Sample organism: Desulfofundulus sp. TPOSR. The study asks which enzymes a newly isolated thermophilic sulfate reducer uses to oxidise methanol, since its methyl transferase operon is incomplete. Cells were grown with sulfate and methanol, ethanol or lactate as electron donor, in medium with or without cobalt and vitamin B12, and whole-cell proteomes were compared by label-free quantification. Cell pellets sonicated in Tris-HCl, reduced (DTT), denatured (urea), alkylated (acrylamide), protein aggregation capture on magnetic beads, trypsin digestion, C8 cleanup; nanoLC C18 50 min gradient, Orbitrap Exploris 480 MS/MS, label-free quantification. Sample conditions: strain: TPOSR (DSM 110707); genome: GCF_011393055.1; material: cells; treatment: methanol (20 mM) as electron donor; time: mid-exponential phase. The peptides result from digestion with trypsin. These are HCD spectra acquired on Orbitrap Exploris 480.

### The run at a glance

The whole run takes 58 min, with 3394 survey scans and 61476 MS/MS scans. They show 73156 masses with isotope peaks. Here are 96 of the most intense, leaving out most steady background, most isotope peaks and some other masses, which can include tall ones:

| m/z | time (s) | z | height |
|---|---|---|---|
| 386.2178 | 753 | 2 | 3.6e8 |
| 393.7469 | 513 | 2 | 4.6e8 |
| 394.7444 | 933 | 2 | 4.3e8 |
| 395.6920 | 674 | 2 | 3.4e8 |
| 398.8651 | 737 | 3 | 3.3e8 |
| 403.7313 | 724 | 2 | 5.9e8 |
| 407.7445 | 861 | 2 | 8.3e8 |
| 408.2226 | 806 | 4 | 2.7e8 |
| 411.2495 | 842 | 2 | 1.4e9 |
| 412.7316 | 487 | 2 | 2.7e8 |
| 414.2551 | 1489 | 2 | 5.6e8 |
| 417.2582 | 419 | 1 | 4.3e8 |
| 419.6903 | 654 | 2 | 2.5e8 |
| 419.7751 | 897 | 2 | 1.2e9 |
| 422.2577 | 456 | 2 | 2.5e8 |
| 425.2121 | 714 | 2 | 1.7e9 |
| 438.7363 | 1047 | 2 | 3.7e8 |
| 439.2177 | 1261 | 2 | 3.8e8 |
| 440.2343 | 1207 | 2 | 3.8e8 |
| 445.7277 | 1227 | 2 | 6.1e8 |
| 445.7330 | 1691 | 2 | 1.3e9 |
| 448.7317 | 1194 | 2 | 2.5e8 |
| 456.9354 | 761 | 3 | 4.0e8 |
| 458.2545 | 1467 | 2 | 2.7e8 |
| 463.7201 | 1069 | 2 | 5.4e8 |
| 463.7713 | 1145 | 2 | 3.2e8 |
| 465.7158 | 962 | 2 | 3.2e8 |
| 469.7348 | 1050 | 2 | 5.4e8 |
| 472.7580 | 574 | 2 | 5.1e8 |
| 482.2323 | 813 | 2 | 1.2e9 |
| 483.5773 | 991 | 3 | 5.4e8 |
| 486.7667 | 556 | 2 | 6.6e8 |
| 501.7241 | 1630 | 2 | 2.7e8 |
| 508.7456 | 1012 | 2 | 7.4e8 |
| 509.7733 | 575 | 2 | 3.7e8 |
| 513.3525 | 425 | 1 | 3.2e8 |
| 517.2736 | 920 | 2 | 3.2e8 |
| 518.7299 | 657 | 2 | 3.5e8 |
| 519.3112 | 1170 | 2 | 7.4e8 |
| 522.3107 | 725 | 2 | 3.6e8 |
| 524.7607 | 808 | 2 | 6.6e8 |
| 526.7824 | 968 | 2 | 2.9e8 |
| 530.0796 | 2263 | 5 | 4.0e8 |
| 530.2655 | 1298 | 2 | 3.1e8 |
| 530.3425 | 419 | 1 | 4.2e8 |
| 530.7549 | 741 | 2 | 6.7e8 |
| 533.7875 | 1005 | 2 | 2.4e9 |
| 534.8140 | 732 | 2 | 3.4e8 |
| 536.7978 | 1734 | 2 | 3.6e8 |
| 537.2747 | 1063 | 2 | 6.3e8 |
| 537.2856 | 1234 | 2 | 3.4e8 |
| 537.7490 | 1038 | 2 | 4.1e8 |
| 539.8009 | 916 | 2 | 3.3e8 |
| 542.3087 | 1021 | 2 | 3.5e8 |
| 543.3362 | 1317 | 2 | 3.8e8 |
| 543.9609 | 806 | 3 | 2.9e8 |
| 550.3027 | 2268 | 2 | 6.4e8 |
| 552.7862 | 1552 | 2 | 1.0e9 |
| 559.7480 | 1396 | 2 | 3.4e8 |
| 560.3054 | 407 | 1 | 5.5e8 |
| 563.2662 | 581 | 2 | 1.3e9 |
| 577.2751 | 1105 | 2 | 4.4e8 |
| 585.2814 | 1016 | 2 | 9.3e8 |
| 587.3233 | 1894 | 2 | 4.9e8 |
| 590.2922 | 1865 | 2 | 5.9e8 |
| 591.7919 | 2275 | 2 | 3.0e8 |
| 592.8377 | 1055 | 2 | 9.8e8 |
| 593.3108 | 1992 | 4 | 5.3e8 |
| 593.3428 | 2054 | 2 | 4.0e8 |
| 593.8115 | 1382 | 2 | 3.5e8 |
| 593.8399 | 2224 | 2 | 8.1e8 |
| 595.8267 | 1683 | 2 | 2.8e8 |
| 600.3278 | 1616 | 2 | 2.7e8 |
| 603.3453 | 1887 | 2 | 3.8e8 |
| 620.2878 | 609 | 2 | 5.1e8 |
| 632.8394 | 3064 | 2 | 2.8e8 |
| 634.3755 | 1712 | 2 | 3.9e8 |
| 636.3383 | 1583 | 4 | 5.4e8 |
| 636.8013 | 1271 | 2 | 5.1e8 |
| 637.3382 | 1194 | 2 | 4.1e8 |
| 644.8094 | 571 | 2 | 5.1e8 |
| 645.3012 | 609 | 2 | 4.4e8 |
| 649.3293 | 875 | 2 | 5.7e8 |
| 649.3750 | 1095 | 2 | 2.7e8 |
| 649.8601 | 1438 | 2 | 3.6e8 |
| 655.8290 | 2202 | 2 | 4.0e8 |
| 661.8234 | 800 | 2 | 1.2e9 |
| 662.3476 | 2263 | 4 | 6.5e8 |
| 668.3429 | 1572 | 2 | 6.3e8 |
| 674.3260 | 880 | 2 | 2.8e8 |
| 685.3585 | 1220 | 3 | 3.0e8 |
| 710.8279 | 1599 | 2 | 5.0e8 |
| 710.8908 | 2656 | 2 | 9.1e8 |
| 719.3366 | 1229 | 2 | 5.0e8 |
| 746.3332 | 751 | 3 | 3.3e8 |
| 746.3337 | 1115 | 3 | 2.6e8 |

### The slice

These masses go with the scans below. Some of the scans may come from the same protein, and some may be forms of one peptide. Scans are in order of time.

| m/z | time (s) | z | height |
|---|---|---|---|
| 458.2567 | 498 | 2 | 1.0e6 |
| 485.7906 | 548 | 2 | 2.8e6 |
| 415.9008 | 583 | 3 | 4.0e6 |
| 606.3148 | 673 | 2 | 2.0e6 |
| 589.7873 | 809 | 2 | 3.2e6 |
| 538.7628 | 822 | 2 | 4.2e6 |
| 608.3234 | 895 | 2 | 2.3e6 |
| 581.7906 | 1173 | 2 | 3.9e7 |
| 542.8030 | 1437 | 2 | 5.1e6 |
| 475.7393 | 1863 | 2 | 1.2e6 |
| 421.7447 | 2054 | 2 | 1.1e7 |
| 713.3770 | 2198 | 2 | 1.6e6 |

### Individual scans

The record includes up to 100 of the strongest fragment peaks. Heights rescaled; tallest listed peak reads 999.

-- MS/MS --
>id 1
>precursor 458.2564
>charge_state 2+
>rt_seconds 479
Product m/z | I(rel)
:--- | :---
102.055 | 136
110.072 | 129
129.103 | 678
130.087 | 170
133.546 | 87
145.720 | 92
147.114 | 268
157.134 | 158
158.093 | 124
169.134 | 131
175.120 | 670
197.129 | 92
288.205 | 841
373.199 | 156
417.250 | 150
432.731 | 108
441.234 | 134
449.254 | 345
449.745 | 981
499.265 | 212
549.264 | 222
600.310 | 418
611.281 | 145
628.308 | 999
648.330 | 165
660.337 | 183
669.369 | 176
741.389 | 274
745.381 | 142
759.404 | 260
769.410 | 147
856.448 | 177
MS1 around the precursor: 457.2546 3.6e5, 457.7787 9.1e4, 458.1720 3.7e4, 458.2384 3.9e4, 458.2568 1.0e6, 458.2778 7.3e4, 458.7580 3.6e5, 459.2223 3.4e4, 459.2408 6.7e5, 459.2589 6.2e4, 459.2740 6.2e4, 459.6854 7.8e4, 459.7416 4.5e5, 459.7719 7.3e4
Candidate: RVNEEIR (high)
From: Translation initiation factor IF-3 (infC, A0A1M6F777, Desulfofundulus thermosubterraneus)
Peaks accounted for: b5 (628.308) | p-NH3^2 (449.745) | y2 (288.205) | y1 (175.120) | a5 (600.310) | p-H2O^2 (449.254) | b6 (741.389) | y6 (759.404) | b4 (499.265) | y5 (660.337) | y3 (417.250) | b5-NH3 (611.281) | imm. E (102.055) | y1-NH3 (158.093)

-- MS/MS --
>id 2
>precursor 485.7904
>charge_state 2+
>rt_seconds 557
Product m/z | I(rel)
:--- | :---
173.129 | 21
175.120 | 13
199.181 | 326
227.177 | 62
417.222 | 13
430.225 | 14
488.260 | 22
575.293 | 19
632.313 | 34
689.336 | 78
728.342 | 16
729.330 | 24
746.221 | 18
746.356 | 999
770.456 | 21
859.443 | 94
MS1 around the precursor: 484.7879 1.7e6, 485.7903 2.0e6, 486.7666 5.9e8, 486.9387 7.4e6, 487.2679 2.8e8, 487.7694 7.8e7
Candidate: SIIERQPK (low)
From: Translation initiation factor IF-3 (infC, A0A1M6F777, Desulfofundulus thermosubterraneus), if the peptide is right
Peaks accounted for: y6 (770.456) | a2 (173.129)

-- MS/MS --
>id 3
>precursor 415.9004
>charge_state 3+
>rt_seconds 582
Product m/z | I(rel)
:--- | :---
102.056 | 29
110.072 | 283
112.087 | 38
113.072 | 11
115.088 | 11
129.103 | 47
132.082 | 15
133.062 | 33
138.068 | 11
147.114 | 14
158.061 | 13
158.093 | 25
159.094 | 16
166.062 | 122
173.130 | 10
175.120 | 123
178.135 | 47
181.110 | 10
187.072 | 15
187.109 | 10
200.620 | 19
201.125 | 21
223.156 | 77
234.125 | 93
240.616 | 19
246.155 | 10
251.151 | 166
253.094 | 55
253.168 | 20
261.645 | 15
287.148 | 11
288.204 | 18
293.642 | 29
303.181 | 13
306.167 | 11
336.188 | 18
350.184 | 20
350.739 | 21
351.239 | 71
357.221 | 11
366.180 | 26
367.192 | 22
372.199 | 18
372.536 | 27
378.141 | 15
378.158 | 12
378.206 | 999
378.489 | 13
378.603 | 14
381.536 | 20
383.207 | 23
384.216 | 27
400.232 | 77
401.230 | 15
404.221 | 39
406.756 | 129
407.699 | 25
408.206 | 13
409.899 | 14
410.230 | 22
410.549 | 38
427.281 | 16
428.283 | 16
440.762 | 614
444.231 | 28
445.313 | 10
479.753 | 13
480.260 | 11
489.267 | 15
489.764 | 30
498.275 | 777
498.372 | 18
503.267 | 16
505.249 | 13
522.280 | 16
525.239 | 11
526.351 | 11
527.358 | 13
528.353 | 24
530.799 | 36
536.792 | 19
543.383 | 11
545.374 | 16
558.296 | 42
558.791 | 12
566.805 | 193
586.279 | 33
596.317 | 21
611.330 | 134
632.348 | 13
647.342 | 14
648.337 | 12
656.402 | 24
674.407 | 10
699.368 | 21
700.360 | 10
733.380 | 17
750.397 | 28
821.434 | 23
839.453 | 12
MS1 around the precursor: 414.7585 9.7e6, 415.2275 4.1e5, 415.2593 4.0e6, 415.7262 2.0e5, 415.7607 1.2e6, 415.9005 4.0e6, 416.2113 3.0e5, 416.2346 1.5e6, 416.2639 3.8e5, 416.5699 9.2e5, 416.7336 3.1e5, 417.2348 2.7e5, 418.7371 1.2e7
Candidate: LHDLRPNPGAR (high)
From: Large ribosomal subunit protein uL15 (rplO, A0A1M6G9G5, Desulfofundulus thermosubterraneus)
Peaks accounted for: y10^3 (378.206) | y9^2 (498.275) | y8^2 (440.762) | imm. H (110.072) | y10^2 (566.805) | b2 (251.151) | y6 (611.330) | y1 (175.120) | a2 (223.156) | y4 (400.232) | int HD (253.094) | y10-NH3^2 (558.296) | imm. R-NH3 (112.087) | y9-NH3^2 (489.764) | y7^2 (384.216) | b3 (366.180) | y1-NH3 (158.093) | y4-NH3 (383.207) | p-NH3^3 (410.230) | y4^2 (200.620) | int HDLR (522.280) | y9-H2O^2 (489.267) | p-H2O^3 (409.899) | y3 (303.181) | y6^2 (306.167) | y2 (246.155)

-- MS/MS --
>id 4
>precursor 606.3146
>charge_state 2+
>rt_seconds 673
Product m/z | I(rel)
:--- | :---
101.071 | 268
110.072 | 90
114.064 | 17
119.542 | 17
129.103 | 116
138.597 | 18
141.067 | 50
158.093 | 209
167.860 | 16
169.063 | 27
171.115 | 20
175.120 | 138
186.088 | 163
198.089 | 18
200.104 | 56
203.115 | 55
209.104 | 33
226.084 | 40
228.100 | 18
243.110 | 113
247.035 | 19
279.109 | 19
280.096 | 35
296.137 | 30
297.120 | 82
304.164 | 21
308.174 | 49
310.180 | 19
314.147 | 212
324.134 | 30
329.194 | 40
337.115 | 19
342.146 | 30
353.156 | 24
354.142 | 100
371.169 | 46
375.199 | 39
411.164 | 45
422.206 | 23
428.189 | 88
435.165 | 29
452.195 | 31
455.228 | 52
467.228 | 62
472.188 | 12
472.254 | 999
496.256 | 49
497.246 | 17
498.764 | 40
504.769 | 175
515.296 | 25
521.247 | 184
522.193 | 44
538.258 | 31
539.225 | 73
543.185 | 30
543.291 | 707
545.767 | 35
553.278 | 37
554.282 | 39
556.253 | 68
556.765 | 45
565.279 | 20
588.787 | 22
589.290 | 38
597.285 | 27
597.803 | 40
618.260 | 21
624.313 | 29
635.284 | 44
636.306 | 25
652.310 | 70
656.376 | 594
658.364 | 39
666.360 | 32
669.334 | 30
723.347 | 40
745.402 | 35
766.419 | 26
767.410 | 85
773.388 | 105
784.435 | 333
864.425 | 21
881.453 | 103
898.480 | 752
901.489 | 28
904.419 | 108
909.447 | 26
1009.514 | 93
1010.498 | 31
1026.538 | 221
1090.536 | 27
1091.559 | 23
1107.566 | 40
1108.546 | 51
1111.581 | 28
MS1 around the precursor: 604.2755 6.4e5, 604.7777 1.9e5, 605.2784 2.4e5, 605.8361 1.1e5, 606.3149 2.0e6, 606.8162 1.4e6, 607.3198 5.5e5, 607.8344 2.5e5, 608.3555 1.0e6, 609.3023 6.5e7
Candidate: NAQNQLAPAER (high)
From: Farnesyl diphosphate synthase (SAMN02745219_02213, A0A1M6I681, Desulfofundulus thermosubterraneus)
Peaks accounted for: y4 (472.254) | y8 (898.480) | y5 (543.291) | y6 (656.376) | y7 (784.435) | imm. Q (101.071) | y9 (1026.538) | b3 (314.147) | a2 (158.093) | y9-H2O^2 (504.769) | b2 (186.088) | y1 (175.120) | int QN (243.110) | y8-NH3 (881.453) | y9-NH3 (1009.514) | b4 (428.189) | y7-NH3 (767.410) | b3-NH3 (297.120) | b5-NH3 (539.225) | b6-NH3 (652.310) | b5 (556.253) | int AQ (200.104) | y4-NH3 (455.228) | int QNQ (371.169) | b4-NH3 (411.164) | b7-NH3 (723.347) | p-NH3^2 (597.803) | y3 (375.199) | b3-H2O (296.137) | b6 (669.334) | b2-NH3 (169.063) | y7-H2O (766.419) | y2 (304.164)

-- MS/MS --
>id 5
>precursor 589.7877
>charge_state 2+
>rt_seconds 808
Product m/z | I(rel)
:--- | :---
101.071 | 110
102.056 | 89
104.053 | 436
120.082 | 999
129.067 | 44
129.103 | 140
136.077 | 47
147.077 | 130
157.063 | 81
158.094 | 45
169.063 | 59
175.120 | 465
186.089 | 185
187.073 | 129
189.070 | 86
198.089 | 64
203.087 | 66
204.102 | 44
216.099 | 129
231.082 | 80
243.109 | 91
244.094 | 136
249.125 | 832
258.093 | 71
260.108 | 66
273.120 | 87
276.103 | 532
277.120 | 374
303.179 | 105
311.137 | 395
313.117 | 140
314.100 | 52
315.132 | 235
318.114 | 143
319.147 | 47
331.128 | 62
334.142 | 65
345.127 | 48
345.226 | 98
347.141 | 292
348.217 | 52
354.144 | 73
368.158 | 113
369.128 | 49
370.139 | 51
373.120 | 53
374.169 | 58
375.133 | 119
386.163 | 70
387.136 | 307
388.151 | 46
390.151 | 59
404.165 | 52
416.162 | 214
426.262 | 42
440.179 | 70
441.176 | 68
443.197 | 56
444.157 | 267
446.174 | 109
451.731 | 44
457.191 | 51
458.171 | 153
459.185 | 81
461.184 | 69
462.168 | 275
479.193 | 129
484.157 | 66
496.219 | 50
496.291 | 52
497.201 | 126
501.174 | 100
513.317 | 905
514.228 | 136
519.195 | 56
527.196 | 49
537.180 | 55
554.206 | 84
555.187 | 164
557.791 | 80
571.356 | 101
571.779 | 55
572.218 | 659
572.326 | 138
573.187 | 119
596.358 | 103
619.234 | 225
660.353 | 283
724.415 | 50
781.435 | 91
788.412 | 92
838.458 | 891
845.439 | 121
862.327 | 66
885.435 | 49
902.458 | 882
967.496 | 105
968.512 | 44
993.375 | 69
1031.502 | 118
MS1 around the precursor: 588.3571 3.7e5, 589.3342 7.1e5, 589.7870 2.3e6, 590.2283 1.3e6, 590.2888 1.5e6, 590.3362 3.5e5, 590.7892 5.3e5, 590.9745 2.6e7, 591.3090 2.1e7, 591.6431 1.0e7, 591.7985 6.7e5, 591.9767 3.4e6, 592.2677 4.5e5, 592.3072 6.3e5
Candidate: FEGGQM[Oxidation]PLQR (high)
From: Large ribosomal subunit protein uL15 (rplO, A0A1M6G9G5, Desulfofundulus thermosubterraneus)
Peaks accounted for: imm. F (120.082) | y4 (513.317) | y8-CH4SO (838.458) | y8 (902.458) | a2 (249.125) | y1 (175.120) | imm. M (104.053) | b2 (277.120) | y5 (660.353) | int EGG (244.094) | y7 (845.439) | y9 (1031.502) | imm. Q (101.071) | y9-CH4SO (967.496) | y2 (303.179) | y5-CH4SO (596.358) | y6 (788.412) | y7-CH4SO (781.435) | int GGQ (243.109) | imm. E (102.056) | p-CH4SO^2 (557.791) | b3 (334.142) | y4-NH3 (496.291) | y6-CH4SO (724.415) | y8-NH3 (885.435) | y1-NH3 (158.094) | y8^2 (451.731)

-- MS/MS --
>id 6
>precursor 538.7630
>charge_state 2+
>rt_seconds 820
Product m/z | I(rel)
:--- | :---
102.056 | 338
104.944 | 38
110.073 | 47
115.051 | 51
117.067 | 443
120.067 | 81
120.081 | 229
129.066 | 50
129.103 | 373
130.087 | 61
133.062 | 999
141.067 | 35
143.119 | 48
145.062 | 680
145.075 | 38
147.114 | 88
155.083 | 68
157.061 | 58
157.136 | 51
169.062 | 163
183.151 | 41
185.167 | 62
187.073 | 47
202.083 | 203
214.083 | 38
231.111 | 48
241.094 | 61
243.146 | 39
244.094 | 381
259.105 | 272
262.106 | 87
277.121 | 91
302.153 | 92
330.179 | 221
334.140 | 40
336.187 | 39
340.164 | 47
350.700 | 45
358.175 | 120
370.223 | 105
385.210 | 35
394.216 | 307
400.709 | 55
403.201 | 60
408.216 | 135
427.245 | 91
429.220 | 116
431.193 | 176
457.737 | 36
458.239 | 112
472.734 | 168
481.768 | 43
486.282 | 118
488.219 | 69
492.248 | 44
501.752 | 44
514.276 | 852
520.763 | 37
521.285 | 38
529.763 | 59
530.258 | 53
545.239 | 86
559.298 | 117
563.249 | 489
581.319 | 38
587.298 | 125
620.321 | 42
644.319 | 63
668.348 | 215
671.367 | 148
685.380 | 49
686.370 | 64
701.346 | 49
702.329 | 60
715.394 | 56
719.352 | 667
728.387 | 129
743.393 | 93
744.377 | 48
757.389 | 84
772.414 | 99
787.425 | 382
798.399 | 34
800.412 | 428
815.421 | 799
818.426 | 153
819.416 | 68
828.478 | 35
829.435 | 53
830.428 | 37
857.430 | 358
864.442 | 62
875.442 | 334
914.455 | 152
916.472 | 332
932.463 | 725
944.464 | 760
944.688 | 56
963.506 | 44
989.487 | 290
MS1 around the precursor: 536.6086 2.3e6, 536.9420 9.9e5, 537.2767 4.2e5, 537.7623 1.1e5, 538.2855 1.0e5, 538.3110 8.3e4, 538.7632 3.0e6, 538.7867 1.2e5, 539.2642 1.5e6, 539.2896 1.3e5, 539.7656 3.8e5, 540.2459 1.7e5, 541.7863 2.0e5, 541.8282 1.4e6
Candidate: SGGGVRPGFEGG (high)
From: Large ribosomal subunit protein uL15 (rplO, A0A1M6G9G5, Desulfofundulus thermosubterraneus)
Peaks accounted for: y2 (133.062) | b6 (514.276) | b9 (815.421) | b10 (944.464) | y10 (932.463) | b2 (145.062) | y7 (719.352) | y6 (563.249) | a2 (117.067) | y8-H2O (800.412) | a9 (787.425) | y3-H2O (244.094) | y9-H2O (857.430) | imm. E (102.056) | y9 (875.442) | a10 (916.472) | y11 (989.487) | b4 (259.105) | imm. F (120.081) | a5 (330.179) | b8 (668.348) | b3 (202.083) | int PGFE (431.193) | b10^2 (472.734) | int EG-H2O (169.062) | y8 (818.426) | y10-H2O (914.455) | b9^2 (408.216) | b5 (358.175) | a6 (486.282) | y9-H2O^2 (429.220) | int GGVR (370.223) | int PGF (302.153) | int FE (277.121) | y3 (262.106) | y6-H2O (545.239) | int PGFEG (488.219) | int PG (155.083) | b4-H2O (241.094) | y7-NH3 (702.329) | y8-H2O^2 (400.709) | y2-H2O (115.051) | y7-H2O (701.346) | a4 (231.111) | b5-H2O (340.164) | int EG (187.073) | int GFE (334.140) | b9-NH3 (798.399)

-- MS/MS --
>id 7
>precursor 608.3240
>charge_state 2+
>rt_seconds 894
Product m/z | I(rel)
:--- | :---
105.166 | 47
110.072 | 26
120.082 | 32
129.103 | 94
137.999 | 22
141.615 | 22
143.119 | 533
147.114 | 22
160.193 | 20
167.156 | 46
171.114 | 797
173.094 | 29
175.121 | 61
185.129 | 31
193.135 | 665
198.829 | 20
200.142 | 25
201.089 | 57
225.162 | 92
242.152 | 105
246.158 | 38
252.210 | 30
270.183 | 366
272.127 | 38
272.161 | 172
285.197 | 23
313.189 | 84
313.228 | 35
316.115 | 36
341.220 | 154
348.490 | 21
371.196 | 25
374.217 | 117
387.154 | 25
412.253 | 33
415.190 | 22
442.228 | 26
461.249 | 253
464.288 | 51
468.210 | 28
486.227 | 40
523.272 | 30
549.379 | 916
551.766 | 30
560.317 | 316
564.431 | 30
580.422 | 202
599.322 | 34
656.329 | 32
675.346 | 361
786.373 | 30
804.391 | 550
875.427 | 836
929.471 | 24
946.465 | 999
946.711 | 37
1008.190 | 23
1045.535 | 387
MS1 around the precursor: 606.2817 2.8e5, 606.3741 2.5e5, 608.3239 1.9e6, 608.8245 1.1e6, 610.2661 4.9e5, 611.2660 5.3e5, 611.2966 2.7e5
Candidate: AVVAAEDVSGAAR (high)
From: Thiamine-phosphate synthase (thiE, A0A1M6JLT5, Desulfofundulus thermosubterraneus)
Peaks accounted for: y10 (946.465) | y9 (875.427) | b2 (171.114) | y8 (804.391) | a2 (143.119) | y11 (1045.535) | b3 (270.183) | y7 (675.346) | y6 (560.317) | y5 (461.249) | b4 (341.220) | y4 (374.217) | int VAA (242.152) | y1 (175.121) | int AE (201.089) | y2 (246.158) | int AAE (272.127) | int AED (316.115) | a4 (313.228) | p-H2O^2 (599.322) | b5 (412.253) | b7 (656.329) | y11^2 (523.272) | y8-H2O (786.373) | int AE-CO (173.094) | int AAED (387.154) | int VAAE (371.196)

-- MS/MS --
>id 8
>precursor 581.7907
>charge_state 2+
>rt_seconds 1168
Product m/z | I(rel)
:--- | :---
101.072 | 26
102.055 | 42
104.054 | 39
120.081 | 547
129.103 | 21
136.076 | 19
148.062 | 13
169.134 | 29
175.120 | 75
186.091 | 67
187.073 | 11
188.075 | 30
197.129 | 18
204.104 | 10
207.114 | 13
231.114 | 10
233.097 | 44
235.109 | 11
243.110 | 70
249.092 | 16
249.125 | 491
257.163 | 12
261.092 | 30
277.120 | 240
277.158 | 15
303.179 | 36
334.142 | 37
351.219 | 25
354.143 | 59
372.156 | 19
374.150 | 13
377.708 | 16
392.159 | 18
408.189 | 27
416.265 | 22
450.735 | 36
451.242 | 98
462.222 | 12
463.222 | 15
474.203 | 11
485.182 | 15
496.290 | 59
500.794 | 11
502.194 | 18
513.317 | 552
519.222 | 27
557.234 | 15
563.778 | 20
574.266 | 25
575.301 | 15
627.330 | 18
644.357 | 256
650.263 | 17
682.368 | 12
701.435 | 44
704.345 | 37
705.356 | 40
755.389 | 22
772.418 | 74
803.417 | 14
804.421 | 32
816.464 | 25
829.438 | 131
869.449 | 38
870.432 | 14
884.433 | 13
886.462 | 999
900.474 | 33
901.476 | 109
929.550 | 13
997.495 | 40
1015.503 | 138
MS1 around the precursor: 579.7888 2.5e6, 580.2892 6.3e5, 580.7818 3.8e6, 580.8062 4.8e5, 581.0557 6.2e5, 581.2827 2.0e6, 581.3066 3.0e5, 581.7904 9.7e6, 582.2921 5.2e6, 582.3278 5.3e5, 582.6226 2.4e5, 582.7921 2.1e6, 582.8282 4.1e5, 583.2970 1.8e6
Compared with scan 5, this peptide measures about 15.99 Da lighter. Shared peaks include that scan's b2, b3, y1, y2 and y4. Moved by the same mass: that scan's y5 to 644.357, y6 to 772.418, y7 to 829.438, y8 to 886.462, y9 to 1015.503.
Candidate: FEGGQMPLQR (high)
From: Large ribosomal subunit protein uL15 (rplO, A0A1M6G9G5, Desulfofundulus thermosubterraneus)
Peaks accounted for: y8 (886.462) | y4 (513.317) | imm. F (120.081) | a2 (249.125) | y5 (644.357) | b2 (277.120) | y9 (1015.503) | y7 (829.438) | y1 (175.120) | y6 (772.418) | int GGQ (243.110) | y4-NH3 (496.290) | imm. E (102.055) | y9-H2O (997.495) | imm. M (104.054) | b3 (334.142) | y2 (303.179) | b5 (519.222) | imm. Q (101.072) | y6-NH3 (755.389) | y3 (416.265) | int EGGQ (372.156) | y5-NH3 (627.330) | b5-NH3 (502.194) | b6 (650.263) | int GGQM (374.150) | int EG (187.073)

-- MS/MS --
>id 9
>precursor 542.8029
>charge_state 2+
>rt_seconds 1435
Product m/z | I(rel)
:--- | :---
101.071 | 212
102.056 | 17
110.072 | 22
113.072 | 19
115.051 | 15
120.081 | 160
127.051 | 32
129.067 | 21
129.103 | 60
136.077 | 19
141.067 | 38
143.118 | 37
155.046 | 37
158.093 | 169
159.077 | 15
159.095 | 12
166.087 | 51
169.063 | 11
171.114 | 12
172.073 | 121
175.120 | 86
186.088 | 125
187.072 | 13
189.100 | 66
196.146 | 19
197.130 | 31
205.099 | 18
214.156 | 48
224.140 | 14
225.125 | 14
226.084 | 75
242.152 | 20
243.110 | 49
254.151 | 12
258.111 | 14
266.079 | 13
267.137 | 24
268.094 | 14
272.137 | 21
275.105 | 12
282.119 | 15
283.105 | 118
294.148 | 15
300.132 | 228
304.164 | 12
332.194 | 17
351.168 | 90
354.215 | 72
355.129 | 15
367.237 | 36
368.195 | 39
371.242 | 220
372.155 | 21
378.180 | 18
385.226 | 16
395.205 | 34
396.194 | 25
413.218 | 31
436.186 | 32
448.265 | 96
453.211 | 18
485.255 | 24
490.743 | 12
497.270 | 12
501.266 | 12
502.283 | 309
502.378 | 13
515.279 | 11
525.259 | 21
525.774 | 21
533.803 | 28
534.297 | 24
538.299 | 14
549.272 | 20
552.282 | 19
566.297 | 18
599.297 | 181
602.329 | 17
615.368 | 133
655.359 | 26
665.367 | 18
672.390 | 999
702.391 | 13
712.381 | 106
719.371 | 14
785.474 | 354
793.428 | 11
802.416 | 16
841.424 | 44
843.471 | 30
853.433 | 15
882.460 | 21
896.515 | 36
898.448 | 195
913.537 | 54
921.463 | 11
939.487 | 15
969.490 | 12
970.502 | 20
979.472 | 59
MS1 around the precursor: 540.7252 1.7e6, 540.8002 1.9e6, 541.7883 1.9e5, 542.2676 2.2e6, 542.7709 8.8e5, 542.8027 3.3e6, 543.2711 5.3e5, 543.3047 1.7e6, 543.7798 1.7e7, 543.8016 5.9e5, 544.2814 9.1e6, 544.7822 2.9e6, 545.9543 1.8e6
Candidate: GNQLGIMPVR (high)
From: Translation initiation factor IF-3 (infC, A0A1M6F777, Desulfofundulus thermosubterraneus)
Peaks accounted for: y6 (672.390) | y7 (785.474) | y4 (502.283) | b3 (300.132) | y3 (371.242) | imm. Q (101.071) | y1-NH3 (158.093) | y5 (615.368) | b2 (172.073) | b3-NH3 (283.105) | y1 (175.120) | y3-NH3 (354.215) | y8 (913.537) | int NQ (243.110) | int QL-CO (214.156) | int LG-CO (143.118) | b2-NH3 (155.046) | y8-NH3 (896.515) | b4-H2O (395.205) | b4 (413.218) | int PV (197.130) | p-H2O^2 (533.803) | y6-NH3 (655.359) | b4-NH3 (396.194) | y4-NH3 (485.255) | a3 (272.137) | int QL (242.152) | b6-NH3 (566.297) | b5-NH3 (453.211) | b3-H2O (282.119) | int LG (171.114) | y1-NH3 isotope (159.095)

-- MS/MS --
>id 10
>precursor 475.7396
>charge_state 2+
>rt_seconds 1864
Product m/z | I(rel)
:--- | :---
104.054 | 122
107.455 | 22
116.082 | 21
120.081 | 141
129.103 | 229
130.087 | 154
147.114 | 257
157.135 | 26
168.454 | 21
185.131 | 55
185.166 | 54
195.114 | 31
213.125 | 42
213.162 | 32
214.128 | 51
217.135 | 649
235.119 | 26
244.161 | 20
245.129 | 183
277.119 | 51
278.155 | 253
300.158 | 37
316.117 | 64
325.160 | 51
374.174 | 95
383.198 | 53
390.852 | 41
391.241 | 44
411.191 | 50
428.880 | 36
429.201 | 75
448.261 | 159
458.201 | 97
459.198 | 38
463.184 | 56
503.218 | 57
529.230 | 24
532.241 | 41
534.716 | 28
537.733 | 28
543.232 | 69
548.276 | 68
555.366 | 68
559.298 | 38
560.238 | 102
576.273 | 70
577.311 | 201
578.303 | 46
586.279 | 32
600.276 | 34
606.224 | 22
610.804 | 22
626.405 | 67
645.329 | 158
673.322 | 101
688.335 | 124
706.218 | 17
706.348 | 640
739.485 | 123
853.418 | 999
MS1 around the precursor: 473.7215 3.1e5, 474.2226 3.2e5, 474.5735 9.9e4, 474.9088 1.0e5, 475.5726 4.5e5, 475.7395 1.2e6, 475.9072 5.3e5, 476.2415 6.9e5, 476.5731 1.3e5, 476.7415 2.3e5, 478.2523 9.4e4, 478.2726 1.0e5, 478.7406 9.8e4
Candidate: PFEEGLMK (high)
From: Amidophosphoribosyltransferase (purF, A0A1M6IVF5, Desulfofundulus thermosubterraneus)
Peaks accounted for: y7 (853.418) | a2 (217.135) | y6 (706.348) | y1 (147.114) | y2 (278.155) | y1-H2O (129.103) | y5 (577.311) | b2 (245.129) | y4 (448.261) | a6 (645.329) | y1-NH3 (130.087) | imm. F (120.081) | y6-H2O (688.335) | imm. M (104.054) | b5 (560.238) | b6 (673.322) | b3 (374.174) | int EEGL (429.201) | int EEG (316.117) | b4 (503.218) | int FEEG (463.184) | int FE (277.119) | y3 (391.241) | a5 (532.241) | y5-H2O (559.298) | int EGL (300.158)

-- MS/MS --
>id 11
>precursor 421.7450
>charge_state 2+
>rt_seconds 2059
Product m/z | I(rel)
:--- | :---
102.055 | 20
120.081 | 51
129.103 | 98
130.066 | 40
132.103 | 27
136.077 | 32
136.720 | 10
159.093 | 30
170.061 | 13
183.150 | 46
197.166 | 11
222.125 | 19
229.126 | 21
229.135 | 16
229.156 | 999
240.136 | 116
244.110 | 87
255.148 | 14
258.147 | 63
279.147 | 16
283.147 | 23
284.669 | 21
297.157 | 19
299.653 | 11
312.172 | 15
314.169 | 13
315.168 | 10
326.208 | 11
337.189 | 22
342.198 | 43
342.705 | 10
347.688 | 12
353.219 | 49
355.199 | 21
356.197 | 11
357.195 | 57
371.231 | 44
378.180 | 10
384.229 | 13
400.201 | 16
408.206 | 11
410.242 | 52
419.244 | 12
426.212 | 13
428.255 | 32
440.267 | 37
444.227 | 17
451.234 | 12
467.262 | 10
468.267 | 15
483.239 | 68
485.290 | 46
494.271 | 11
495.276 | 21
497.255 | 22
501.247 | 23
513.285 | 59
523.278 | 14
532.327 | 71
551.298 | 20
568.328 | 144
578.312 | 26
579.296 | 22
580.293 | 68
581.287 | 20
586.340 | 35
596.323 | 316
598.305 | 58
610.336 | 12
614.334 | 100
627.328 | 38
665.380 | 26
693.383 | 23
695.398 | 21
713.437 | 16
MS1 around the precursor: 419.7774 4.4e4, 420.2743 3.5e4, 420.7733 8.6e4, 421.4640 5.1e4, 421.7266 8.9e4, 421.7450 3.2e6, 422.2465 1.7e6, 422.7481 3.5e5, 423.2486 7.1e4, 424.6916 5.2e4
Candidate: TRDAGLPL (fairly high)
From: Diguanylate cyclase with GAF sensor (SAMN02745219_02191, A0A1M6I283, Desulfofundulus thermosubterraneus)
Peaks accounted for: y2 (229.156) | b6-H2O (596.323) | b6 (614.334) | b5-H2O (483.239) | a6 (586.340) | y1 (132.103) | b7-H2O (693.383) | b5 (501.247) | b4 (444.227) | int RDAG (400.201) | b4-H2O (426.212) | b7-NH3^2 (347.688) | b7^2 (356.197)

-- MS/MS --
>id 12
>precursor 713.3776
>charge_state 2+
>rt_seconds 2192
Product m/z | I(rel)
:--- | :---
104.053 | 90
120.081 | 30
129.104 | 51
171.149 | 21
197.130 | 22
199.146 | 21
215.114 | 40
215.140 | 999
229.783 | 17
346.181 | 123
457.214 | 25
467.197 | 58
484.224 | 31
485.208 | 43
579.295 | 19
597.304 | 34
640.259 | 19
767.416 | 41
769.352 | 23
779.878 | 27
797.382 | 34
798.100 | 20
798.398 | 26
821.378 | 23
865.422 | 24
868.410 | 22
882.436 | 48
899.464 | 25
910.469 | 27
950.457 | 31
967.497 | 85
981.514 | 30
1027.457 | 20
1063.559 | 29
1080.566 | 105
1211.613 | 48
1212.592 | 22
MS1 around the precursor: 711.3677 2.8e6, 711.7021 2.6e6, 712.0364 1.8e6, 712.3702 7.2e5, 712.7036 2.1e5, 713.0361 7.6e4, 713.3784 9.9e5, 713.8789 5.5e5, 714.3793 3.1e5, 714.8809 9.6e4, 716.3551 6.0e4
Candidate: VVDPSGNQLGIMPV (fairly high)
From: Translation initiation factor IF-3 (infC, A0A1M6F777, Desulfofundulus thermosubterraneus)
Peaks accounted for: y2 (215.140) | y3 (346.181) | b11 (1080.566) | imm. M (104.053) | b10 (967.497) | b12 (1211.613) | b8 (797.382) | int PSGNQL (597.304) | b10-NH3 (950.457) | b9 (910.469) | y2-H2O (197.130) | a2 (171.149) | b2 (199.146)

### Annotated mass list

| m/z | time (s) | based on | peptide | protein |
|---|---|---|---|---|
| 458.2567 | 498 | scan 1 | RVNEEIR | infC |
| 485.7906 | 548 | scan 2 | SIIERQPK (uncertain) | infC, if the peptide is right |
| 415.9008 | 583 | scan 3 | LHDLRPNPGAR | rplO |
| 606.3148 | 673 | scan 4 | NAQNQLAPAER | Farnesyl diphosphate synthase (A0A1M6I681) |
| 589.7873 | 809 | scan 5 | FEGGQM[Oxidation]PLQR | rplO |
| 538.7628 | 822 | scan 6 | SGGGVRPGFEGG | rplO |
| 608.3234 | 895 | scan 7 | AVVAAEDVSGAAR | thiE |
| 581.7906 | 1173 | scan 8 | FEGGQMPLQR | rplO |
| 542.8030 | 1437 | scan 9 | GNQLGIMPVR | infC |
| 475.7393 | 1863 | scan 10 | PFEEGLMK | purF |
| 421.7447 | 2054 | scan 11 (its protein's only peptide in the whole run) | TRDAGLPL | Diguanylate cyclase with GAF sensor (A0A1M6I283) (rests on one peptide) |
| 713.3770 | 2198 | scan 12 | VVDPSGNQLGIMPV | infC |

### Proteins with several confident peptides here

- Scans 1, 9 and 12: 3 peptides of Translation initiation factor IF-3 (infC, A0A1M6F777, Desulfofundulus thermosubterraneus). These scans cover residues 20-26 and 32-46 of its 204 residues. Scan 2 may belong here too.
- Scans 3, 5, 6 and 8: 3 peptides of Large ribosomal subunit protein uL15 (rplO, A0A1M6G9G5, Desulfofundulus thermosubterraneus). These scans cover residues 4-14 and 43-60 of its 148 residues.